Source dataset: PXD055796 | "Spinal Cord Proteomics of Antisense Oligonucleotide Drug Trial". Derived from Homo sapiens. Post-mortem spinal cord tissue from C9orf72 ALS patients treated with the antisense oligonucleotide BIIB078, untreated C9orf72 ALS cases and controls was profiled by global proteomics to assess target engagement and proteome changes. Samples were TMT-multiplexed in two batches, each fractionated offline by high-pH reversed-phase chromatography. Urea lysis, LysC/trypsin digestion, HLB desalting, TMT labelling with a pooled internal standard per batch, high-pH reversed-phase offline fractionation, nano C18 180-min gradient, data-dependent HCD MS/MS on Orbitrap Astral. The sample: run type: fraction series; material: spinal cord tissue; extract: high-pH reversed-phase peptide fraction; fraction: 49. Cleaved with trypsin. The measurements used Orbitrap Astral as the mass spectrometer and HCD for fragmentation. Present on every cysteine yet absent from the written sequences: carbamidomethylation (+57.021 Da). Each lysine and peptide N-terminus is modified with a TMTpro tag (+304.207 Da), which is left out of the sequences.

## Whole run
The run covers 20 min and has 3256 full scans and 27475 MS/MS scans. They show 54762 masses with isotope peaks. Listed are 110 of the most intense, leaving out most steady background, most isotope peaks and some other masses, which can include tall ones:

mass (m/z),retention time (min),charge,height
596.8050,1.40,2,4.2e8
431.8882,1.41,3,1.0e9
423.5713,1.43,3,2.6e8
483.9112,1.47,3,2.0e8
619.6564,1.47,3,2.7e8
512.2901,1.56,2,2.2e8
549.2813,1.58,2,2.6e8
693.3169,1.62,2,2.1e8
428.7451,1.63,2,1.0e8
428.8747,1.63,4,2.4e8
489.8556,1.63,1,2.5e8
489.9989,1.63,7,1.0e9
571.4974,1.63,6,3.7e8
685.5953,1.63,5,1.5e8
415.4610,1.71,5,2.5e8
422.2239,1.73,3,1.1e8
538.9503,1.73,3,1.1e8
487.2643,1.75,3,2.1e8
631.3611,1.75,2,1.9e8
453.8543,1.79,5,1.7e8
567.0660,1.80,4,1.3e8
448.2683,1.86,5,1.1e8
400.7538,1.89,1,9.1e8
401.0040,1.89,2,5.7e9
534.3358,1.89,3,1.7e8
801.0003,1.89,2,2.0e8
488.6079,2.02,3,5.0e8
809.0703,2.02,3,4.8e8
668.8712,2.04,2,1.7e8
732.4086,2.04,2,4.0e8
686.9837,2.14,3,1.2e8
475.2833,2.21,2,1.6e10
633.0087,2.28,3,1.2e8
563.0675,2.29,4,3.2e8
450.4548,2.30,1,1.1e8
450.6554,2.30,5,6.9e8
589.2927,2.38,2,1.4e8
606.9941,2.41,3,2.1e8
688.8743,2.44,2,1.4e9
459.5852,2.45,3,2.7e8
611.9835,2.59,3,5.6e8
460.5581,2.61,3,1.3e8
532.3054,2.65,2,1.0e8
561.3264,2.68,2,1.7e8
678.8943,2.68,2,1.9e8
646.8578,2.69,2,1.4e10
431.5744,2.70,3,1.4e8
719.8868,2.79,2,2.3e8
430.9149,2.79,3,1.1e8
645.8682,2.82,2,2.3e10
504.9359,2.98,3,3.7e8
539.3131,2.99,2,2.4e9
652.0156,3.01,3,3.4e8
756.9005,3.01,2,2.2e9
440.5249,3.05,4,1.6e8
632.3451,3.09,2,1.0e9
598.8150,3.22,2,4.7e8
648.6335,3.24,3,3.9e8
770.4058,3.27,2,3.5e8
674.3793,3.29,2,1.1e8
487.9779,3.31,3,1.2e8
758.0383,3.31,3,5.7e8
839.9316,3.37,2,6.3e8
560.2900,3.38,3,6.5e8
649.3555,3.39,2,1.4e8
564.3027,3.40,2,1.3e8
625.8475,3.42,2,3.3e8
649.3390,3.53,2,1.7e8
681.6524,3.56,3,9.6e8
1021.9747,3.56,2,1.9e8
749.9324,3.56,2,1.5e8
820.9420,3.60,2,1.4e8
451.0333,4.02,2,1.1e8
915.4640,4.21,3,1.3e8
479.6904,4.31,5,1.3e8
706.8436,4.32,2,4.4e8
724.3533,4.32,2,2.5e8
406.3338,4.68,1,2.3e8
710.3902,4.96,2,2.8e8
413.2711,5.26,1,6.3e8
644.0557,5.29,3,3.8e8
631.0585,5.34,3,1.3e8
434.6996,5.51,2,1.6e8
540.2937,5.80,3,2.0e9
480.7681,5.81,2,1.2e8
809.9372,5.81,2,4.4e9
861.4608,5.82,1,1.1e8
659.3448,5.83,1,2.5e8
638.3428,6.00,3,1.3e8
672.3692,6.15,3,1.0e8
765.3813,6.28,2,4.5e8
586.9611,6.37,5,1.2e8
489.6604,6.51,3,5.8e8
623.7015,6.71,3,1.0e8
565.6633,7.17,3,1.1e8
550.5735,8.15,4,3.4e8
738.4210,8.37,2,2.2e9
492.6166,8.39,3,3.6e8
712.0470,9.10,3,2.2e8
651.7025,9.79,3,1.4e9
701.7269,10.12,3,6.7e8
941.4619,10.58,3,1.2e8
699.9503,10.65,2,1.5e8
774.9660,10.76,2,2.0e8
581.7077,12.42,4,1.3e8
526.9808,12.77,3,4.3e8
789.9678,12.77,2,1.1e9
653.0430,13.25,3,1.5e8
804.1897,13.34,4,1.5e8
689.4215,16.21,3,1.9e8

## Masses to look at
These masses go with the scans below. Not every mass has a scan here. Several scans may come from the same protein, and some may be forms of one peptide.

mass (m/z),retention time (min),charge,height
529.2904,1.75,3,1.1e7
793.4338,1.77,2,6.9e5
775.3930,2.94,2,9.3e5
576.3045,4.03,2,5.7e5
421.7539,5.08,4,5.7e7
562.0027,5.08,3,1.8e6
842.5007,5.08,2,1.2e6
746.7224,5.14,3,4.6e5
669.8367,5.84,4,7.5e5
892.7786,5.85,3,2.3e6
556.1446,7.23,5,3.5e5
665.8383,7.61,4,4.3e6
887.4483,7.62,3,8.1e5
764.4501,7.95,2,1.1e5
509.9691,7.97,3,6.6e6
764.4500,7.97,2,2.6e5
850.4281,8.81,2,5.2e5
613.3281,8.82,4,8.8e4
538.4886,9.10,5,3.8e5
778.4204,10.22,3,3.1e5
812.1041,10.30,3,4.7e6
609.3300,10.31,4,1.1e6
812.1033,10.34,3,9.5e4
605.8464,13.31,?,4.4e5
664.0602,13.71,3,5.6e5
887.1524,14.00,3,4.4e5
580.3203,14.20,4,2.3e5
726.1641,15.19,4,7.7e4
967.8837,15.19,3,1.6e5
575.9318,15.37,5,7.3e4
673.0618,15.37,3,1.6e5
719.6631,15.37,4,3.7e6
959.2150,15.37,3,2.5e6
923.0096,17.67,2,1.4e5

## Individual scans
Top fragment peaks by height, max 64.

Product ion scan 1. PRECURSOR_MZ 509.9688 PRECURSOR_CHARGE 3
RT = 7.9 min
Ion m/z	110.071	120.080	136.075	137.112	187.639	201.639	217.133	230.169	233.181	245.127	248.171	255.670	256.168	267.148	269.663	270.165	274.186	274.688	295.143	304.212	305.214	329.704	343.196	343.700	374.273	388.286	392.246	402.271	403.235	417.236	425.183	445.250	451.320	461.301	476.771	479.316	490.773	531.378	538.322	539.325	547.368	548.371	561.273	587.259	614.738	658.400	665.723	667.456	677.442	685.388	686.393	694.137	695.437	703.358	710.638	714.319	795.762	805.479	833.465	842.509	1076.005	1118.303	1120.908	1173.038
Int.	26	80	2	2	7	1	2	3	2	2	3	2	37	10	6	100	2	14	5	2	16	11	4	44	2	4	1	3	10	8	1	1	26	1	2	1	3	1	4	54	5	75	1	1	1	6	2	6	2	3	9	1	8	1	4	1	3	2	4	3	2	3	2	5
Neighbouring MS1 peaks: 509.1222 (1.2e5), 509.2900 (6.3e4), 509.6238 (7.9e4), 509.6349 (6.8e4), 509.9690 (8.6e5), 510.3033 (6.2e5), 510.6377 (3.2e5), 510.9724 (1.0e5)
Assignments: 451.320 [y1] | 548.371 [y2] | 274.688 [y2²⁺] | 695.437 [y3] | 842.509 [y4] | 402.271 [b1] | 539.325 [b2] | 270.165 [b2²⁺] | 686.393 [b3] | 343.700 [b3²⁺] | 833.465 [b4] | 417.236 [b4²⁺] | 490.773 [b5²⁺] | 374.273 [a1] | 658.400 [a3] | 217.133 [int FP-CO] | 245.127 [int FP] | 267.148 [int FF-CO] | 295.143 [int FF] | 110.071 [imm. H] | 120.080 [imm. F] | 305.214 [tag ion]
Candidates, best first:
#1 PHFFFPK (confidence 98%)
Source protein: Clusterin (CLU, P10909)

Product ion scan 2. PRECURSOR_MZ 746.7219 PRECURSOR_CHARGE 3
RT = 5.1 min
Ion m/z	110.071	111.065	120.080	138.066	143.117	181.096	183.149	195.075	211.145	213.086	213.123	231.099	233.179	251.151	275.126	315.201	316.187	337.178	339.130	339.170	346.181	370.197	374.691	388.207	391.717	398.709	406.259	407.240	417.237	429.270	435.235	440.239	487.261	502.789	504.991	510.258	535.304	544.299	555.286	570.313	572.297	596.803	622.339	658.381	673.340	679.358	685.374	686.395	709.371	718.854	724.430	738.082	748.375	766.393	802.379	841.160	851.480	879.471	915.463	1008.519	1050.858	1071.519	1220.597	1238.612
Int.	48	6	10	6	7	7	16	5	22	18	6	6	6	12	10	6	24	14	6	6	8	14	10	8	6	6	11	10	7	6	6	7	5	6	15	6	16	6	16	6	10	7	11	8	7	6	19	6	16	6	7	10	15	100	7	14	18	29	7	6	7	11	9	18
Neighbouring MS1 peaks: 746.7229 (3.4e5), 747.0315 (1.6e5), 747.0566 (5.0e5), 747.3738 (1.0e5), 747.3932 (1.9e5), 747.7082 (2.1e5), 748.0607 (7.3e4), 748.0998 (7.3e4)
Assignments: 316.187 [y3] | 429.270 [y4] | 406.259 [b1] | 535.304 [b2] | 622.339 [b3] | 709.371 [b4] | 766.393 [b5] | 879.471 [b6] | 1008.519 [b7] | 1238.612 [b9] | 685.374 [y6-H2O] | 748.375 [b5-H2O] | 1220.597 [b9-H2O] | 851.480 [a6] | 183.149 [int LP-CO] | 211.145 [int LP] | 213.086 [int ET-H2O] | 231.099 [int ET] | 251.151 [int HL] | 275.126 [int HH] | 388.207 [int HHL] | 435.235 [int PTVH] | 572.297 [int PTVHH] | 110.071 [imm. H]
Candidates, best first:
#1 TESSGIETEPTVHHLPLS (confidence 99%)
Source protein: Band 4.1-like protein 3 (EPB41L3, Q9Y2J2)

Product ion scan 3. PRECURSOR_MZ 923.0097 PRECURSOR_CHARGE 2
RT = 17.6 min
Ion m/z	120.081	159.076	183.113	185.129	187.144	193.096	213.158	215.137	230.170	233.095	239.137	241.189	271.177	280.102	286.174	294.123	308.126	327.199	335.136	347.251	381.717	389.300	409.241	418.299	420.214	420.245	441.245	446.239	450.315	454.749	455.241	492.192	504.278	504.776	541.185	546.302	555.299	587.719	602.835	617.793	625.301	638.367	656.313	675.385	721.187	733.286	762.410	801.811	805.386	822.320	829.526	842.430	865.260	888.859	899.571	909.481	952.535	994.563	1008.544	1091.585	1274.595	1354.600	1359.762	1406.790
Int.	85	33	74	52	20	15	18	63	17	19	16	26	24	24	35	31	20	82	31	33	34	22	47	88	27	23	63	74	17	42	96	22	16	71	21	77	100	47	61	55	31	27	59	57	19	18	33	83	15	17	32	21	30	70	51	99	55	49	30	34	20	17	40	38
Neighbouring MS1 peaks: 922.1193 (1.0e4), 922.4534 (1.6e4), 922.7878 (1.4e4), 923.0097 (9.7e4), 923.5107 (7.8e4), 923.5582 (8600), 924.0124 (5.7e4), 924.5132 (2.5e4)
Assignments: 418.299 [b1] | 675.385 [b3] | 762.410 [b4] | 909.481 [b5] | 1008.544 [b6] | 1406.790 [b10] | 308.126 [y3-H2O] | 1091.585 [b7-H2O] | 120.081 [imm. F]
Candidates, best first:
#1 LPCSFVTLALLGSY (confidence 75%)
Source protein: Band 4.1-like protein 3 (EPB41L3, Q9Y2J2), if the peptide is right

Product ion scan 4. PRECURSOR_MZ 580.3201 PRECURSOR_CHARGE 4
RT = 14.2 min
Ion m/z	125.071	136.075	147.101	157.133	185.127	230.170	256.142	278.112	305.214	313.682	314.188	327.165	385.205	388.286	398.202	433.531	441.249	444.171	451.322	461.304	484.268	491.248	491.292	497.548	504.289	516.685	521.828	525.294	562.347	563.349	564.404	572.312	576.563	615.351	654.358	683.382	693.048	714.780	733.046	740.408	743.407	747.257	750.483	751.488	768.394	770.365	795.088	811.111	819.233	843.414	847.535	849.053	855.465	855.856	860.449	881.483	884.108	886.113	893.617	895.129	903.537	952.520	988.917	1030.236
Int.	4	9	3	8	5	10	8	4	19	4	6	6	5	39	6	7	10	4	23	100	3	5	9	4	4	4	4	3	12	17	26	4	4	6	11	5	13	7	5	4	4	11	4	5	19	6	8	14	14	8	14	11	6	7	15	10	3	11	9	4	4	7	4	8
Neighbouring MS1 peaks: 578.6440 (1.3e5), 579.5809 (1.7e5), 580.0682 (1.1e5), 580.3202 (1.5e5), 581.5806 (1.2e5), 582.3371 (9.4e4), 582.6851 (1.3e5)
Assignments: 451.322 [y1] | 564.404 [y2] | 750.483 [y3] | 847.535 [y4] | 504.289 [y5²⁺] | 683.382 [y9²⁺] | 491.292 [b1] | 654.358 [b2] | 768.394 [b3] | 881.483 [b4] | 952.520 [b5] | 740.408 [a3] | 444.171 [int CPW] | 136.075 [imm. Y] | 305.214 [tag ion] | 751.488 [y3 isotope]
Candidates, best first:
#1 WYNLAIGSTCPWLK selected as M+1 (confidence 99%)
Source protein: Protein AMBP (AMBP, P02760)

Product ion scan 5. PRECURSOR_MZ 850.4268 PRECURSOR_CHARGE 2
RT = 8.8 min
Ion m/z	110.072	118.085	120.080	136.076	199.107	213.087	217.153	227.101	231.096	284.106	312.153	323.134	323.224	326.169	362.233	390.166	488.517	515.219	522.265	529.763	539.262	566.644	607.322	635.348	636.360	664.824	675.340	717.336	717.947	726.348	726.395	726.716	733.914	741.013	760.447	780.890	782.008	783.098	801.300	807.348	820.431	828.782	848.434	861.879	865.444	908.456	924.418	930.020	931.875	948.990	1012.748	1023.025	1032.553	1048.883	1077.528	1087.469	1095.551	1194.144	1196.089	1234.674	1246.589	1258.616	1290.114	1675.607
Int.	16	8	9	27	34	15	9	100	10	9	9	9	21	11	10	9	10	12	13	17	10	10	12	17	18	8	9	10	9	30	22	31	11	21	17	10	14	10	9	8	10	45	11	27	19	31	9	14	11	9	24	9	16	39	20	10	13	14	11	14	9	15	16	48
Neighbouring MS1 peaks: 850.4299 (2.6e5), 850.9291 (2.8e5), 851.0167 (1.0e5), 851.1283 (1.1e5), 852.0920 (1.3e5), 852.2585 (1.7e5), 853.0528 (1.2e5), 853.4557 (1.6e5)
Assignments: 118.085 [y1] | 217.153 [y2] | 362.233 [b1] | 522.265 [b2] | 635.348 [b3] | 865.444 [b5] | 1077.528 [b7-NH3] | 136.076 [imm. Y]
Candidates, best first:
#1 GCLTEQTYPEVV (confidence 50%)
Source protein: Serine/threonine-protein phosphatase 2A 56 kDa regulatory subunit epsilon isoform (PPP2R5E, Q16537), if the peptide is right

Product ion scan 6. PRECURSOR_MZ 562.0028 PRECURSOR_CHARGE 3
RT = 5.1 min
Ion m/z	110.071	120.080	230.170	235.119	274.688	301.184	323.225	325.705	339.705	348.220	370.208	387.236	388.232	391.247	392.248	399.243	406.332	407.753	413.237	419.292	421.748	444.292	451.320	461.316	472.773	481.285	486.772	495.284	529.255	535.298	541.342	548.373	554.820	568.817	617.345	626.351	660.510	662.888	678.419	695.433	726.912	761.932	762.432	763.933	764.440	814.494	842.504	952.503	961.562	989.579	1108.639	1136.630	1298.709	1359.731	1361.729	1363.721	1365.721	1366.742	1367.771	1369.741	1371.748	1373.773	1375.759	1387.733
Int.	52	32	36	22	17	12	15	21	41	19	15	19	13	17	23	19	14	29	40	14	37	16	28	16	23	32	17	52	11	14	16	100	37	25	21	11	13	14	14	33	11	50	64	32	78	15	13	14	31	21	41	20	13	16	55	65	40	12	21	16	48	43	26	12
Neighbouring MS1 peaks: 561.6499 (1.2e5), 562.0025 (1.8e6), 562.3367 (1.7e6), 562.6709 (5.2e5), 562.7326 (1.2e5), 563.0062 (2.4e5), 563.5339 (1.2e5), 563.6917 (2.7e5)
Compared with scan 1, this peptide measures about 156.10 Da heavier. The peaks in common include that scan's y1, y2 and y2²⁺. Moved by the same mass, divided by the ion's charge: scan 1's b2 to 695.433 (b3 here), b2²⁺ to 348.220 (b3²⁺ here), b3 to 842.504 (b4 here), b3²⁺ to 421.748 (b4²⁺ here), b4 to 989.579 (b5 here).
Assignments: 451.320 [y1] | 548.373 [y2] | 274.688 [y2²⁺] | 461.316 [b1] | 695.433 [b3] | 348.220 [b3²⁺] | 842.504 [b4] | 421.748 [b4²⁺] | 989.579 [b5] | 495.284 [b5²⁺] | 1136.630 [b6] | 568.817 [b6²⁺] | 617.345 [b7²⁺] | 678.419 [y3-NH3] | 541.342 [b2-NH3] | 339.705 [b3-NH3²⁺] | 413.237 [b4-NH3²⁺] | 486.772 [b5-NH3²⁺] | 961.562 [a5] | 1108.639 [a6] | 529.255 [int PHFF] | 110.071 [imm. H] | 120.080 [imm. F]
Candidates, best first:
#1 RPHFFFPK (confidence 98%)
Source protein: Clusterin (CLU, P10909)

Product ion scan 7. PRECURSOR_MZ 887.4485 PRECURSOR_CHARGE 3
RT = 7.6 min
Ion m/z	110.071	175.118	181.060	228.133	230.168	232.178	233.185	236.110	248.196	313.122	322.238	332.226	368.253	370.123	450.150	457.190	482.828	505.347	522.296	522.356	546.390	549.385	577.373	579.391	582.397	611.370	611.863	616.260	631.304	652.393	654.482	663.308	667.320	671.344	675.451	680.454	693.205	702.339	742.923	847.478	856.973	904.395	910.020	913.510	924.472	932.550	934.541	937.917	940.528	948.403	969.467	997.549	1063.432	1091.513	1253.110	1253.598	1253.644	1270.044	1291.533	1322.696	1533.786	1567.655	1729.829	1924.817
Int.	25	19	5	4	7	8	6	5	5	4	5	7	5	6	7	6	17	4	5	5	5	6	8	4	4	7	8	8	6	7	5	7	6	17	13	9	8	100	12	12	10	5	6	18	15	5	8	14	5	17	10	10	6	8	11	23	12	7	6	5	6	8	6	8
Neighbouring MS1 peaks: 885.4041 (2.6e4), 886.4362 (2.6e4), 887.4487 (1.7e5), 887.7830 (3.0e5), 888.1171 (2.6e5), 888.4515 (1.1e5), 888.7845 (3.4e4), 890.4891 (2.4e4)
Assignments: 175.118 [y1] | 631.304 [y5] | 702.339 [y6] | 948.403 [y8] | 1063.432 [y9] | 1291.533 [y11] | 1567.655 [y13] | 482.828 [b3²⁺] | 611.863 [b5²⁺] | 742.923 [b7²⁺] | 856.973 [b9²⁺] | 457.190 [int PETE]
Candidates, best first:
#1 KVQEEFDIDMDAPETER (confidence 99%)
Source protein: Calmodulin regulator protein PCP4 (PCP4, P48539)

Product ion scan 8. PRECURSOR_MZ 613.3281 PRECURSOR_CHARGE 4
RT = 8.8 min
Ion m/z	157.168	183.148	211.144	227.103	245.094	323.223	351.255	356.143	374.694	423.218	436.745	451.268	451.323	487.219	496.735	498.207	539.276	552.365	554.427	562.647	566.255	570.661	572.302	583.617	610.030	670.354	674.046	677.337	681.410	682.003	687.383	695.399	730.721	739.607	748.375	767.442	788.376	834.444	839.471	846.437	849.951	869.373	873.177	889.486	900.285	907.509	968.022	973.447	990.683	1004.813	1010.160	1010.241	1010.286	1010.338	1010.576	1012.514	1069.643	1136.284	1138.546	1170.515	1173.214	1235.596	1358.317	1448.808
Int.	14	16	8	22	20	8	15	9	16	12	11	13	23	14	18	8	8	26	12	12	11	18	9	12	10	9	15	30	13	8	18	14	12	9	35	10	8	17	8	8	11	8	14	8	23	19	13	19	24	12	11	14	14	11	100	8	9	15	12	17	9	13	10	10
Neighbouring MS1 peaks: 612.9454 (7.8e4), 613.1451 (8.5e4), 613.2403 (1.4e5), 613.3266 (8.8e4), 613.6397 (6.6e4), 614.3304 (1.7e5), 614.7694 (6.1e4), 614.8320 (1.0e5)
Assignments: 451.323 [y1] | 552.365 [y2] | 681.410 [y3] | 907.509 [y5] | 677.337 [b3] | 748.375 [b4] | 889.486 [y5-H2O]
Candidates, best first:
#1 QEDAPM[Oxidation]IEPLVPEETK (confidence 90%)
Source protein: Band 4.1-like protein 3 (EPB41L3, Q9Y2J2)

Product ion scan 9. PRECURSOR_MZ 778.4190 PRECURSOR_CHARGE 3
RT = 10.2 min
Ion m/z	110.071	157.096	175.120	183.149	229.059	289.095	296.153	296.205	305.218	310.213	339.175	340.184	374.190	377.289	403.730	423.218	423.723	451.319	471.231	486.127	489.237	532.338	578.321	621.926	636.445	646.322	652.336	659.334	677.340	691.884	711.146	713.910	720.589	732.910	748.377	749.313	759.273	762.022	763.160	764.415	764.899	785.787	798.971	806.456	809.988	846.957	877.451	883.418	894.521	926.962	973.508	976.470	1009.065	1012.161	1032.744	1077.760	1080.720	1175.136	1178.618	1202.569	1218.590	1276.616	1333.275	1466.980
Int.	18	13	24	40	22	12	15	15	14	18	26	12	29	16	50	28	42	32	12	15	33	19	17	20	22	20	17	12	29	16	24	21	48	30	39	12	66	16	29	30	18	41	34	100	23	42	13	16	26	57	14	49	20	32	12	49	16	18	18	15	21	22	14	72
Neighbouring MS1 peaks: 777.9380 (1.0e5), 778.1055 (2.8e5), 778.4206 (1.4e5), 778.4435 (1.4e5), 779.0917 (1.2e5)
Assignments: 451.319 [y1] | 806.456 [y4] | 403.730 [y4²⁺] | 677.340 [b3] | 748.377 [b4] | 976.470 [b6] | 1218.590 [b8] | 659.334 [b3-H2O]
Candidates, best first:
#1 QEDAPMIEPLVPEEK (confidence 90%)
Source protein: a variant or close relative of Band 4.1-like protein 3 (EPB41L3, Q9Y2J2)

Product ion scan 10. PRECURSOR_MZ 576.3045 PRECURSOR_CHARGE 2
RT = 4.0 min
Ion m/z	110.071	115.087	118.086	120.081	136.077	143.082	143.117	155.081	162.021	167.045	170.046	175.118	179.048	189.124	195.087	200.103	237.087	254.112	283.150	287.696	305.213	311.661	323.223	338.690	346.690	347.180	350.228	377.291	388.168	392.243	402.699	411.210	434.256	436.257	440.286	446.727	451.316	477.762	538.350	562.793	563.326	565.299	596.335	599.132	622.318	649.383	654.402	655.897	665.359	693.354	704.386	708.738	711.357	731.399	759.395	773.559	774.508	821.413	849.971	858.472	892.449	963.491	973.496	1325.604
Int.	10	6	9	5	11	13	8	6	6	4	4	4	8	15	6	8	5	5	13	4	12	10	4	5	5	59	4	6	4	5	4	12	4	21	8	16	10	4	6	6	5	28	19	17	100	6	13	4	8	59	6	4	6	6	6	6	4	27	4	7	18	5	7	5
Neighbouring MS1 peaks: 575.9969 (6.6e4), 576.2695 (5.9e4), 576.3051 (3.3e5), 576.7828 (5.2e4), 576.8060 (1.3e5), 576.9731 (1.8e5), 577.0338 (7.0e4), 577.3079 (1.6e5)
Assignments: 118.086 [y1] | 189.124 [y2] | 436.257 [b1] | 565.299 [b2] | 622.318 [b3] | 693.354 [b4] | 821.413 [b5] | 892.449 [b6] | 963.491 [b7] | 665.359 [a4] | 305.213 [tag ion]
Candidates, best first:
#1 MEGAQAAAV (confidence 99%)
Source protein: Periaxin (PRX, Q9BXM0)

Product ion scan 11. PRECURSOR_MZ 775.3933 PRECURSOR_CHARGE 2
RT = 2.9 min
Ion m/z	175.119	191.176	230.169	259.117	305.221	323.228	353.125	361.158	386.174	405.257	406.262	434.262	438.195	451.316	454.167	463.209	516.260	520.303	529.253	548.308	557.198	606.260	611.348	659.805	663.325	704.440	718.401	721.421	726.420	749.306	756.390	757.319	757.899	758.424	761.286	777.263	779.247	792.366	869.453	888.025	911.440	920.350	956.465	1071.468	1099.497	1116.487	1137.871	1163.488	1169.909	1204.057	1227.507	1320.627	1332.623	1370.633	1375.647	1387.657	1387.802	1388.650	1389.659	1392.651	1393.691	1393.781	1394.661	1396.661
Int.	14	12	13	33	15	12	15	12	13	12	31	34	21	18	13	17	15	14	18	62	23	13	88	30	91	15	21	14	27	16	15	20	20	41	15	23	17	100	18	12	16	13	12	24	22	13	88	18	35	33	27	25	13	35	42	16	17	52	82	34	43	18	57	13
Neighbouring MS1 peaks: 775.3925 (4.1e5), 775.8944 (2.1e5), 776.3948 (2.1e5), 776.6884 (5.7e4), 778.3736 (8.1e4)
Assignments: 451.316 [y1] | 611.348 [y2] | 758.424 [y3] | 434.262 [b1] | 548.308 [b2] | 663.325 [b3] | 792.366 [b4] | 869.453 [y4-H2O] | 1099.497 [y6-NH3] | 406.262 [a1] | 520.303 [a2]
Candidates, best first:
#1 ENDEFCK (confidence 99%)
Source protein: Sorbitol dehydrogenase (SORD, Q00796)

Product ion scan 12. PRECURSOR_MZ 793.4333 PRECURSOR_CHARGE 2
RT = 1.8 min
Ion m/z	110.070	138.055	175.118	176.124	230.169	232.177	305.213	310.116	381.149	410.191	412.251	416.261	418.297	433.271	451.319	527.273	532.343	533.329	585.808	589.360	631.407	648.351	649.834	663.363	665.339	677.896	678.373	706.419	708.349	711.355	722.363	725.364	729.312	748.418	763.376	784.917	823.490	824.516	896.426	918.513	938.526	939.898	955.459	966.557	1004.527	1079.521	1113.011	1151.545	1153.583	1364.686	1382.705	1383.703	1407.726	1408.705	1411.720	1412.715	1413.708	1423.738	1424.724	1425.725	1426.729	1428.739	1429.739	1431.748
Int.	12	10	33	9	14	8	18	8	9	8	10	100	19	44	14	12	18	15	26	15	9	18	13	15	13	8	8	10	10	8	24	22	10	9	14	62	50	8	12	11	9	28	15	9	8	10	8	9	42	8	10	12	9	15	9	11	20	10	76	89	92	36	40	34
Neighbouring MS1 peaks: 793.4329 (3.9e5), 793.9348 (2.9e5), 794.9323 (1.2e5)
Assignments: 175.118 [y1] | 416.261 [y4] | 725.364 [y7] | 955.459 [y9] | 1153.583 [y11] | 433.271 [b1] | 532.343 [b2] | 631.407 [b3] | 918.513 [b6] | 585.808 [b8²⁺] | 649.834 [b10²⁺] | 708.349 [y7-NH3] | 784.917 [precursor-NH3²⁺] | 381.149 [int GHDA] | 110.070 [imm. H] | 305.213 [tag ion] | 176.124 [y1 isotope]
Candidates, best first:
#1 QVVTEGHDAGLR (confidence 99%)
Source protein: Periaxin (PRX, Q9BXM0)

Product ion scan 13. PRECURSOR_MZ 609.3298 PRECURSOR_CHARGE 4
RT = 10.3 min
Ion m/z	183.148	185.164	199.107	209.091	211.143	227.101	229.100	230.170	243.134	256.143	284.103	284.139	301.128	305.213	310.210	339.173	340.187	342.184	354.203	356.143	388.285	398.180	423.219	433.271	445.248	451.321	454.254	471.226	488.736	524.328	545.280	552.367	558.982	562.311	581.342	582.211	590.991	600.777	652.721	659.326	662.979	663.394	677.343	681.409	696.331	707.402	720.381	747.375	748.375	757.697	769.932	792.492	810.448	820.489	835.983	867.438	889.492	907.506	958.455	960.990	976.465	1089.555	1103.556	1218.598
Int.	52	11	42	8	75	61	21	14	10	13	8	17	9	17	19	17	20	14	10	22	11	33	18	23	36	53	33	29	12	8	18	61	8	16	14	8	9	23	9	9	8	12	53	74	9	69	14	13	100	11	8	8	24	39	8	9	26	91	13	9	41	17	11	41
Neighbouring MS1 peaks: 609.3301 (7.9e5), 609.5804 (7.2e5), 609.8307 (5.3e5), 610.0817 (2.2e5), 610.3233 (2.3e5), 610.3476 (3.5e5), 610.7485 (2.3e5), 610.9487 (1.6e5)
Compared with scan 8, this peptide measures about 15.99 Da lighter. Shared peaks include that scan's b3, b4, y1, y2, y3 and y5.
Assignments: 451.321 [y1] | 552.367 [y2] | 681.409 [y3] | 810.448 [y4] | 907.506 [y5] | 454.254 [y5²⁺] | 433.271 [b1] | 562.311 [b2] | 677.343 [b3] | 748.375 [b4] | 976.465 [b6] | 1089.555 [b7] | 1218.598 [b8] | 663.394 [y3-H2O] | 889.492 [y5-H2O] | 445.248 [y5-H2O²⁺] | 545.280 [b2-NH3] | 659.326 [b3-H2O] | 958.455 [b6-H2O] | 720.381 [a4] | 183.148 [int PL-CO] | 199.107 [int EP-CO] | 209.091 [int EP-H2O] | 211.143 [int PL] | 227.101 [int EP] | 229.100 [int PM] | 243.134 [int IE] | 310.210 [int PLV] | 340.187 [int IEP] | 342.184 [int PMI] | 356.143 [int PEE] | 471.226 [int PMIE] | 305.213 [tag ion]
Candidates, best first:
#1 QEDAPMIEPLVPEETK (confidence 99%)
Source protein: Band 4.1-like protein 3 (EPB41L3, Q9Y2J2)

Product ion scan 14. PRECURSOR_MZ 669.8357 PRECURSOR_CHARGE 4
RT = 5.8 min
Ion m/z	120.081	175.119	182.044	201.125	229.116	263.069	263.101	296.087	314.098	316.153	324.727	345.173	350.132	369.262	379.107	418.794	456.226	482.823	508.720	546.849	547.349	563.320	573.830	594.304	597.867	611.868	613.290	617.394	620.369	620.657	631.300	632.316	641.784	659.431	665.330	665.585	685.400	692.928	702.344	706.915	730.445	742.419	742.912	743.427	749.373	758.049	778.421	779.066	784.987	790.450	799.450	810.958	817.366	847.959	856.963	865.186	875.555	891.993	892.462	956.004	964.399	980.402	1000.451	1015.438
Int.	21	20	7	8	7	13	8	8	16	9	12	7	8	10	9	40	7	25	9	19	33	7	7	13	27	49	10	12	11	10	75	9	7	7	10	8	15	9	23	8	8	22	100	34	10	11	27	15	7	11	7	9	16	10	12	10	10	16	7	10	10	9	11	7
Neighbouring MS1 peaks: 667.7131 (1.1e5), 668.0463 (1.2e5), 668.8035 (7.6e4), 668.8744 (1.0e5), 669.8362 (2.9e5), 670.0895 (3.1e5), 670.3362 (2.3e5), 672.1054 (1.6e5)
Relative to scan 7, the neutral mass is about 15.99 Da heavier. The peaks in common include scan 7's b3²⁺, b5²⁺, b7²⁺, b9²⁺, y1, y5 and y6. Moved by the same mass: scan 7's y8 to 964.399.
Assignments: 175.119 [y1] | 631.300 [y5] | 316.153 [y5²⁺] | 702.344 [y6] | 817.366 [y7] | 964.399 [y8] | 369.262 [b1²⁺] | 418.794 [b2²⁺] | 482.823 [b3²⁺] | 547.349 [b4²⁺] | 611.868 [b5²⁺] | 685.400 [b6²⁺] | 742.912 [b7²⁺] | 799.450 [b8²⁺] | 856.963 [b9²⁺] | 613.290 [y5-H2O] | 790.450 [b8-H2O²⁺] | 847.959 [b9-H2O²⁺] | 665.330 [precursor-H2O⁴⁺] | 665.585 [precursor-NH3⁴⁺] | 229.116 [int DI] | 263.069 [int DM[Oxidation]] | 263.101 [int FD] | 120.081 [imm. F]
Candidates, best first:
#1 KVQEEFDIDM[Oxidation]DAPETER (confidence 99%)
Source protein: Calmodulin regulator protein PCP4 (PCP4, P48539)

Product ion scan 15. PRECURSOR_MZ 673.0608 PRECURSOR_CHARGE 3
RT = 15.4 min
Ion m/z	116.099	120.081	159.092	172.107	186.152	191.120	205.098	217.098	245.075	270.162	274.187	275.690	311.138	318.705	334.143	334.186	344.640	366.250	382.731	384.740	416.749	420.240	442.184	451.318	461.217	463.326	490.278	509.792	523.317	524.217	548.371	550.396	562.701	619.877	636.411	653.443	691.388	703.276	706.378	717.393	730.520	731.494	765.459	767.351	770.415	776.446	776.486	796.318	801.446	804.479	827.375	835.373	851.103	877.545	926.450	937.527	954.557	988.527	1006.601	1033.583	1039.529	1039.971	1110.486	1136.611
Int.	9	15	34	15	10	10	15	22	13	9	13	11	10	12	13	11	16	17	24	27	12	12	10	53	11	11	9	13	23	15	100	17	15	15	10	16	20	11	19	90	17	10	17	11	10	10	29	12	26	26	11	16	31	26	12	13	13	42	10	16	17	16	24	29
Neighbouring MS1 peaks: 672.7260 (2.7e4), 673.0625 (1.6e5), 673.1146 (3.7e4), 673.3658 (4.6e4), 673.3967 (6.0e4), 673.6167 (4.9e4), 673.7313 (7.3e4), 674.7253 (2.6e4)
Assignments: 451.318 [y1] | 550.396 [y2] | 954.557 [y6] | 691.388 [y9²⁺] | 523.317 [b2] | 636.411 [b3] | 877.545 [b5] | 937.527 [y6-NH3] | 120.081 [imm. F] | 159.092 [imm. W]
Candidates, best first:
#1 AFIQLWAFDAVK (confidence 65%)
Source protein: Protein AMBP (AMBP, P02760), if the peptide is right

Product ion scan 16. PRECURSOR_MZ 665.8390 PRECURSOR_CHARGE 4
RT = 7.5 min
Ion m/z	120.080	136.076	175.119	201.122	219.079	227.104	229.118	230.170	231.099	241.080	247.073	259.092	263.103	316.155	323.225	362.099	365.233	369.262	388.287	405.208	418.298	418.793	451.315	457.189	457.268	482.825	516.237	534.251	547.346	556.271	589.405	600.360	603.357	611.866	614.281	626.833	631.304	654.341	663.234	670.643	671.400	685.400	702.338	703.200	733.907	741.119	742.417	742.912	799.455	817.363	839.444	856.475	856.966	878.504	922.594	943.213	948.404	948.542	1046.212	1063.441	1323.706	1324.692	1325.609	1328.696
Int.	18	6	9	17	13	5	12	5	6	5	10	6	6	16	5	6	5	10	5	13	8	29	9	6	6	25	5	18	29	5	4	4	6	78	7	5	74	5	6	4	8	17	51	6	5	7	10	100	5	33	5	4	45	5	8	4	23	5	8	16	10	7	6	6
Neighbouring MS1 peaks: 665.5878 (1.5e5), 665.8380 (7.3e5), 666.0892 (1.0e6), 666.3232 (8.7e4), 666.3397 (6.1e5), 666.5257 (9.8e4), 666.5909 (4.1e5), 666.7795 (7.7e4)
The same neutral mass as scan 7, in a different charge state and at about the same time. The peaks in common include that scan's b5²⁺, b7²⁺, b9²⁺, y1, y5, y6, y8 and y9.
Assignments: 175.119 [y1] | 405.208 [y3] | 534.251 [y4] | 631.304 [y5] | 316.155 [y5²⁺] | 702.338 [y6] | 817.363 [y7] | 948.404 [y8] | 1063.441 [y9] | 369.262 [b1²⁺] | 418.793 [b2²⁺] | 482.825 [b3²⁺] | 547.346 [b4²⁺] | 611.866 [b5²⁺] | 685.400 [b6²⁺] | 742.912 [b7²⁺] | 799.455 [b8²⁺] | 856.966 [b9²⁺] | 516.237 [y4-H2O] | 614.281 [y5-NH3] | 603.357 [b5-NH3²⁺] | 733.907 [b7-H2O²⁺] | 201.122 [int DI-CO] | 219.079 [int DM-CO] | 227.104 [int PE] | 229.118 [int DI] | 241.080 [int EE-H2O] | 247.073 [int DM] | 259.092 [int EE] | 263.103 [int FD] | 362.099 [int DMD] | 457.189 [int PETE] | 120.080 [imm. F]
Candidates, best first:
#1 KVQEEFDIDMDAPETER (confidence 99%)
Source protein: Calmodulin regulator protein PCP4 (PCP4, P48539)

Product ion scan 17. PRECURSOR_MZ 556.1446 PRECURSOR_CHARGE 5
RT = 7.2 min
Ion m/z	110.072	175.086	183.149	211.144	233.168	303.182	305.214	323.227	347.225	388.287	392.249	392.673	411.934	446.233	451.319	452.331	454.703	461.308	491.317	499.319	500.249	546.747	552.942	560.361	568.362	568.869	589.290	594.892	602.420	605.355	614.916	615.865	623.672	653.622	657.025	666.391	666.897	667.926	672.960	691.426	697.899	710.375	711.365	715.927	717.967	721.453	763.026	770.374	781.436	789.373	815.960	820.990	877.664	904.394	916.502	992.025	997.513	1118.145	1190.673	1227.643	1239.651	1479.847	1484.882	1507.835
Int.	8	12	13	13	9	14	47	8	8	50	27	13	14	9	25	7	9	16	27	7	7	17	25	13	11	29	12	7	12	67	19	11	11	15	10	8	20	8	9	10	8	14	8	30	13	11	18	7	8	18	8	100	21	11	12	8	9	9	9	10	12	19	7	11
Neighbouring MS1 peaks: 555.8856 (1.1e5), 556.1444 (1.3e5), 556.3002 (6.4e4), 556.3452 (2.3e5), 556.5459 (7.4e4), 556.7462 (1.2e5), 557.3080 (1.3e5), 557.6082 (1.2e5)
Assignments: 451.319 [y1] | 347.225 [y3²⁺] | 615.865 [y7²⁺] | 666.391 [y8²⁺] | 715.927 [y9²⁺] | 820.990 [y11²⁺] | 392.249 [b1] | 491.317 [b2] | 605.355 [b3] | 568.869 [b5²⁺] | 560.361 [b5-NH3²⁺] | 110.072 [imm. H] | 305.214 [tag ion]
Candidates, best first:
#1 SVNVKPLVTHRFPLEK (confidence 99%)
Source protein: Sorbitol dehydrogenase (SORD, Q00796)
Apparently also in the isolation window: ILACDDLDEAAR [z=3] - 446.233 [y4] | 602.420 [b3] | 789.373 [y7] | 904.394 [y8]

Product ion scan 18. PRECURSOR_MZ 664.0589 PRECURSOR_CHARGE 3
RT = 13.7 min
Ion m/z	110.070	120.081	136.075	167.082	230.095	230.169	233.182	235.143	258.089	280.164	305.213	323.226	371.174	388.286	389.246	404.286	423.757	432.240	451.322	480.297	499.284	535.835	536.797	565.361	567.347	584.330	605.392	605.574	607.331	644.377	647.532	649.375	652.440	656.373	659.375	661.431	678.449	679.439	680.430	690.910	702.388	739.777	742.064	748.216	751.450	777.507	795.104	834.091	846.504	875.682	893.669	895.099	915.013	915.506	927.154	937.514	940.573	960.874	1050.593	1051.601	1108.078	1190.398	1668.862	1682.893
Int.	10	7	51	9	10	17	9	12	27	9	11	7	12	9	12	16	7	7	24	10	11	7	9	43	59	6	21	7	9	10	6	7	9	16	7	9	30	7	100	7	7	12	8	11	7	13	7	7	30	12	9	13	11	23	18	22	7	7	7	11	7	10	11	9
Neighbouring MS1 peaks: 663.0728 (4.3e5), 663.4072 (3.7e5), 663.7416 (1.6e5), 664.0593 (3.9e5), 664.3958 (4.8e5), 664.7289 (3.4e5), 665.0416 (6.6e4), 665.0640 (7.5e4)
Assignments: 451.322 [y1] | 565.361 [y2] | 678.449 [y3] | 777.507 [y4] | 940.573 [y5] | 404.286 [b1] | 567.347 [b2] | 680.430 [b3] | 937.514 [b5] | 1050.593 [b6] | 661.431 [y3-NH3] | 652.440 [a3] | 230.095 [int PC-CO] | 258.089 [int PC] | 371.174 [int IPC] | 136.075 [imm. Y] | 305.213 [tag ion]
Candidates, best first:
#1 VYIPCIYVLNK (confidence 99%)
Source protein: Developmentally-regulated GTP-binding protein 1 (DRG1, Q9Y295)

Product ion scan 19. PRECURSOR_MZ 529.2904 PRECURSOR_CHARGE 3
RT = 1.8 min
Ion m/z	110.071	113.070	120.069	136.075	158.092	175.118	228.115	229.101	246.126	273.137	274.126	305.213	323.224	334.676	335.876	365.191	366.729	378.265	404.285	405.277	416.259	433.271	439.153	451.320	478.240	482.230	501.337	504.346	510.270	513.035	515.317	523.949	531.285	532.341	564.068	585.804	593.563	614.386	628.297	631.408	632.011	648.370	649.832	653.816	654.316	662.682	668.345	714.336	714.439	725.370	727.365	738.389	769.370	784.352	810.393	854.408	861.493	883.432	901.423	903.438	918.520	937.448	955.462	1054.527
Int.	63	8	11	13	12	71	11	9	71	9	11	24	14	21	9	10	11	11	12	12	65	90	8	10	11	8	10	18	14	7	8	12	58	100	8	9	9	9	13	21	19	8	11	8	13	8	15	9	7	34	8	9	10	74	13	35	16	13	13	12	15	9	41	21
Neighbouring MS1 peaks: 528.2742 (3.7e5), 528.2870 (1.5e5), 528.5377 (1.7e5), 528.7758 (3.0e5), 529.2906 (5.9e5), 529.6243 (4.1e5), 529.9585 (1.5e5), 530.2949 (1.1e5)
Same neutral mass as scan 12, in a different charge state and at about the same time. Recurring here: scan 12's b3, b6, b8²⁺, b10²⁺, y1, y4, y7 and y9.
Assignments: 175.118 [y1] | 416.259 [y4] | 531.285 [y5] | 668.345 [y6] | 334.676 [y6²⁺] | 725.370 [y7] | 854.408 [y8] | 955.462 [y9] | 1054.527 [y10] | 433.271 [b1] | 532.341 [b2] | 631.408 [b3] | 861.493 [b5] | 918.520 [b6] | 585.804 [b8²⁺] | 649.832 [b10²⁺] | 158.092 [y1-NH3] | 937.448 [y9-H2O] | 515.317 [b2-NH3] | 614.386 [b3-NH3] | 714.439 [b4-H2O] | 405.277 [a1] | 504.346 [a2] | 439.153 [int EGHD] | 110.071 [imm. H] | 305.213 [tag ion]
Candidates, best first:
#1 QVVTEGHDAGLR (confidence 99%)
Source protein: Periaxin (PRX, Q9BXM0)

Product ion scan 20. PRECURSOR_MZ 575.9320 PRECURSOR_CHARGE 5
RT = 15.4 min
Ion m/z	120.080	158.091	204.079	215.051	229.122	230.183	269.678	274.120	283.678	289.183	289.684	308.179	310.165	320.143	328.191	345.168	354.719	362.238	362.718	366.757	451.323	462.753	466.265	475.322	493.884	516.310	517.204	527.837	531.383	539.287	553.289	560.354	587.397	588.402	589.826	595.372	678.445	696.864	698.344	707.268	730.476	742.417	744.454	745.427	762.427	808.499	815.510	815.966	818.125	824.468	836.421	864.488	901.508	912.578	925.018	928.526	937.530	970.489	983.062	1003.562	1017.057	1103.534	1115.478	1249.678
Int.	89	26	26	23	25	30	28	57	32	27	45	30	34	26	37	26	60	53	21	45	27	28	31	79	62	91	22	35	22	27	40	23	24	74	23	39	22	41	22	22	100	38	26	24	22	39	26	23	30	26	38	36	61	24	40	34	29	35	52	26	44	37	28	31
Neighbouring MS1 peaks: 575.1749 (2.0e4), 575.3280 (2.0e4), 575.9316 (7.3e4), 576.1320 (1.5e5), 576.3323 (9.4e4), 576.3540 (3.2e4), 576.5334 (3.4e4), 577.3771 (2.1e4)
Assignments: 451.323 [y1] | 269.678 [y2²⁺] | 595.372 [y3] | 589.826 [y8²⁺] | 1249.678 [y9] | 516.310 [y12³⁺] | 824.468 [y13²⁺] | 901.508 [y15²⁺] | 1017.057 [y17²⁺] | 362.238 [b1] | 475.322 [b2] | 588.402 [b3] | 730.476 [b5] | 289.183 [y3-H2O²⁺] | 362.718 [y4-H2O²⁺] | 815.966 [y13-NH3²⁺] | 864.488 [y14-NH3²⁺] | 928.526 [y16-NH3²⁺] | 120.080 [imm. F]
Candidates, best first:
#1 GLIAAICAGPTALLAHEIGFGSK (confidence 99%)
Source protein: Parkinson disease protein 7 (PARK7, Q99497)

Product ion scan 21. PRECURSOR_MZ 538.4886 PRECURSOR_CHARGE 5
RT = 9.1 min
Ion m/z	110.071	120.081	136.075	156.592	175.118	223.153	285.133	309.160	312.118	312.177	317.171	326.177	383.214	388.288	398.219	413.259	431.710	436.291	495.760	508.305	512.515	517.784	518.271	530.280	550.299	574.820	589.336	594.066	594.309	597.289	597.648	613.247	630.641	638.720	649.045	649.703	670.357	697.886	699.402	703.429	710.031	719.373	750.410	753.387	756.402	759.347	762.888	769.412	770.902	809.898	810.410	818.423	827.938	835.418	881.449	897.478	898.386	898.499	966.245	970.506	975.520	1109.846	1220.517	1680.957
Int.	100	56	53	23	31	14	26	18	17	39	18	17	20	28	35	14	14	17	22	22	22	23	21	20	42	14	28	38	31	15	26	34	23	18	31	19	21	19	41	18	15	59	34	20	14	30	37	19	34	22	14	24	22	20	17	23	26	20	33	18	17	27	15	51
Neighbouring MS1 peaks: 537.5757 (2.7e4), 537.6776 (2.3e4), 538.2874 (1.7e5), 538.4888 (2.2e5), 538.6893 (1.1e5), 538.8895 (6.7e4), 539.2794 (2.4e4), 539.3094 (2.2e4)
Assignments: 175.118 [y1] | 312.177 [y2] | 156.592 [y2²⁺] | 383.214 [y3] | 530.280 [y4] | 759.347 [y6] | 770.902 [y9²⁺] | 597.648 [y11³⁺] | 550.299 [b2] | 750.410 [b4] | 897.478 [b5] | 589.336 [b9³⁺] | 398.219 [int FHI] | 110.071 [imm. H] | 120.081 [imm. F] | 136.075 [imm. Y]
Candidates, best first:
#1 MNTVFHIWKYDNFAHR selected as M+1 (confidence 99%)
Source protein: Protein NipSnap homolog 3A (NIPSNAP3A, Q9UFN0)

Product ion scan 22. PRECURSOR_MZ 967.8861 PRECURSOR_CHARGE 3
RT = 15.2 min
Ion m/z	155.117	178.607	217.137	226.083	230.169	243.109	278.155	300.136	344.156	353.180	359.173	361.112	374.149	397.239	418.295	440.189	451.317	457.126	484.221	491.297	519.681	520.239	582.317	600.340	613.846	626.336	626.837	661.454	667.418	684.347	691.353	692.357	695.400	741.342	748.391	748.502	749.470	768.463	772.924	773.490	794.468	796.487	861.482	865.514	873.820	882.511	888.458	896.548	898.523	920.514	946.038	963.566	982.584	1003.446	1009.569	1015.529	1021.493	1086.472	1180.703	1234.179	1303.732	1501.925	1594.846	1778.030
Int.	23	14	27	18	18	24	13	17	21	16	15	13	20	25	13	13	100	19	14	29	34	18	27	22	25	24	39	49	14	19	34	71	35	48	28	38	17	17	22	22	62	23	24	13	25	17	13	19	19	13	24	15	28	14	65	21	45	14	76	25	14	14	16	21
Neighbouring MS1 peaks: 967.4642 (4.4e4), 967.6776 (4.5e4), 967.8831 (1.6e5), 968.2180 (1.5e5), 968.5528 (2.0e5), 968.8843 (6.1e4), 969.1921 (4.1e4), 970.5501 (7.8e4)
Assignments: 451.317 [y1] | 661.454 [y3] | 982.584 [y6] | 582.317 [b2] | 695.400 [b3] | 794.468 [b4] | 1009.569 [b6] | 1501.925 [y11-H2O] | 344.156 [int SQQ] | 359.173 [int NML] | 374.149 [int QNM] | 520.239 [int PTSFS]
Candidates, best first:
#1 NYLVSQQNMLLIPTSFSPLK (confidence 90%)
Source protein: Protein NipSnap homolog 3A (NIPSNAP3A, Q9UFN0)

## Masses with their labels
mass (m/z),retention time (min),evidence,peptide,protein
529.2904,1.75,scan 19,QVVTEGHDAGLR,PRX
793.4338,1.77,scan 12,QVVTEGHDAGLR,PRX
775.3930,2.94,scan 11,ENDEFCK,SORD
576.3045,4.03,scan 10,MEGAQAAAV,PRX
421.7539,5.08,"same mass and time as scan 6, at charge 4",RPHFFFPK,CLU
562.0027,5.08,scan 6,RPHFFFPK,CLU
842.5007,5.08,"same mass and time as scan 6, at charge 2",RPHFFFPK,CLU
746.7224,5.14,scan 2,TESSGIETEPTVHHLPLS,EPB41L3
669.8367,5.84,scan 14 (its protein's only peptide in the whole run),KVQEEFDIDM[Oxidation]DAPETER,PCP4 (rests on one peptide)
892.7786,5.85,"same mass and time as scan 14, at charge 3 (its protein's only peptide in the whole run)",KVQEEFDIDM[Oxidation]DAPETER,PCP4 (rests on one peptide)
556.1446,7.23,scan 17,SVNVKPLVTHRFPLEK,SORD
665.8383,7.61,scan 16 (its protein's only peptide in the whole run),KVQEEFDIDMDAPETER,PCP4 (rests on one peptide)
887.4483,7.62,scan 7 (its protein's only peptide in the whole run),KVQEEFDIDMDAPETER,PCP4 (rests on one peptide)
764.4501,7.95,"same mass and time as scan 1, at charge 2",PHFFFPK,CLU
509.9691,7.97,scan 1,PHFFFPK,CLU
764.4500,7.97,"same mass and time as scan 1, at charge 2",PHFFFPK,CLU
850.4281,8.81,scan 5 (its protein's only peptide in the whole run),GCLTEQTYPEVV (uncertain),"PPP2R5E, if the peptide is right (rests on one peptide)"
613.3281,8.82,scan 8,QEDAPM[Oxidation]IEPLVPEETK,EPB41L3
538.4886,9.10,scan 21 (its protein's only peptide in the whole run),MNTVFHIWKYDNFAHR selected as M+1,NIPSNAP3A (rests on one peptide)
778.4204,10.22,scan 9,QEDAPMIEPLVPEEK,a variant or close relative of EPB41L3
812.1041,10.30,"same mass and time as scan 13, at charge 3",QEDAPMIEPLVPEETK,EPB41L3
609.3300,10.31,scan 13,QEDAPMIEPLVPEETK,EPB41L3
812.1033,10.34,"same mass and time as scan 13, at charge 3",QEDAPMIEPLVPEETK,EPB41L3
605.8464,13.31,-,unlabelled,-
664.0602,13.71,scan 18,VYIPCIYVLNK,DRG1
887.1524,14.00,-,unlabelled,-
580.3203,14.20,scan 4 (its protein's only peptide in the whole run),WYNLAIGSTCPWLK selected as M+1,AMBP (rests on one peptide)
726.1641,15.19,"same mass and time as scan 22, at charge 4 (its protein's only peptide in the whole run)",NYLVSQQNMLLIPTSFSPLK,NIPSNAP3A (rests on one peptide)
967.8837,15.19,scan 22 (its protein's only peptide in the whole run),NYLVSQQNMLLIPTSFSPLK,NIPSNAP3A (rests on one peptide)
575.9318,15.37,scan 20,GLIAAICAGPTALLAHEIGFGSK,PARK7
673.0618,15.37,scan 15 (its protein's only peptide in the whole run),AFIQLWAFDAVK (uncertain),"AMBP, if the peptide is right (rests on one peptide)"
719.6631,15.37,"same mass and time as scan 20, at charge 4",GLIAAICAGPTALLAHEIGFGSK,PARK7
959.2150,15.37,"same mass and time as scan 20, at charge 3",GLIAAICAGPTALLAHEIGFGSK,PARK7
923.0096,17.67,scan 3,LPCSFVTLALLGSY (uncertain),"EPB41L3, if the peptide is right"

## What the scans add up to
- Scans 1 and 6: 2 peptides of Clusterin (CLU, P10909). These scans cover residues 215-222 of its 449 residues.
- Scans 2, 8, 9 and 13: 3 peptides of Band 4.1-like protein 3 (EPB41L3, Q9Y2J2) or of its close relatives. Scan 3 may belong here too.
- Scans 10, 12 and 19: 2 peptides of Periaxin (PRX, Q9BXM0). These scans cover residues 1133-1144 and 1453-1461 of its 1461 residues.
- Scans 11 and 17: 2 peptides of Sorbitol dehydrogenase (SORD, Q00796). These scans cover residues 101-107 and 315-330 of its 357 residues.
- Scans 21 and 22: 2 peptides of Protein NipSnap homolog 3A (NIPSNAP3A, Q9UFN0). These scans cover residues 81-96 and 228-247 of its 247 residues.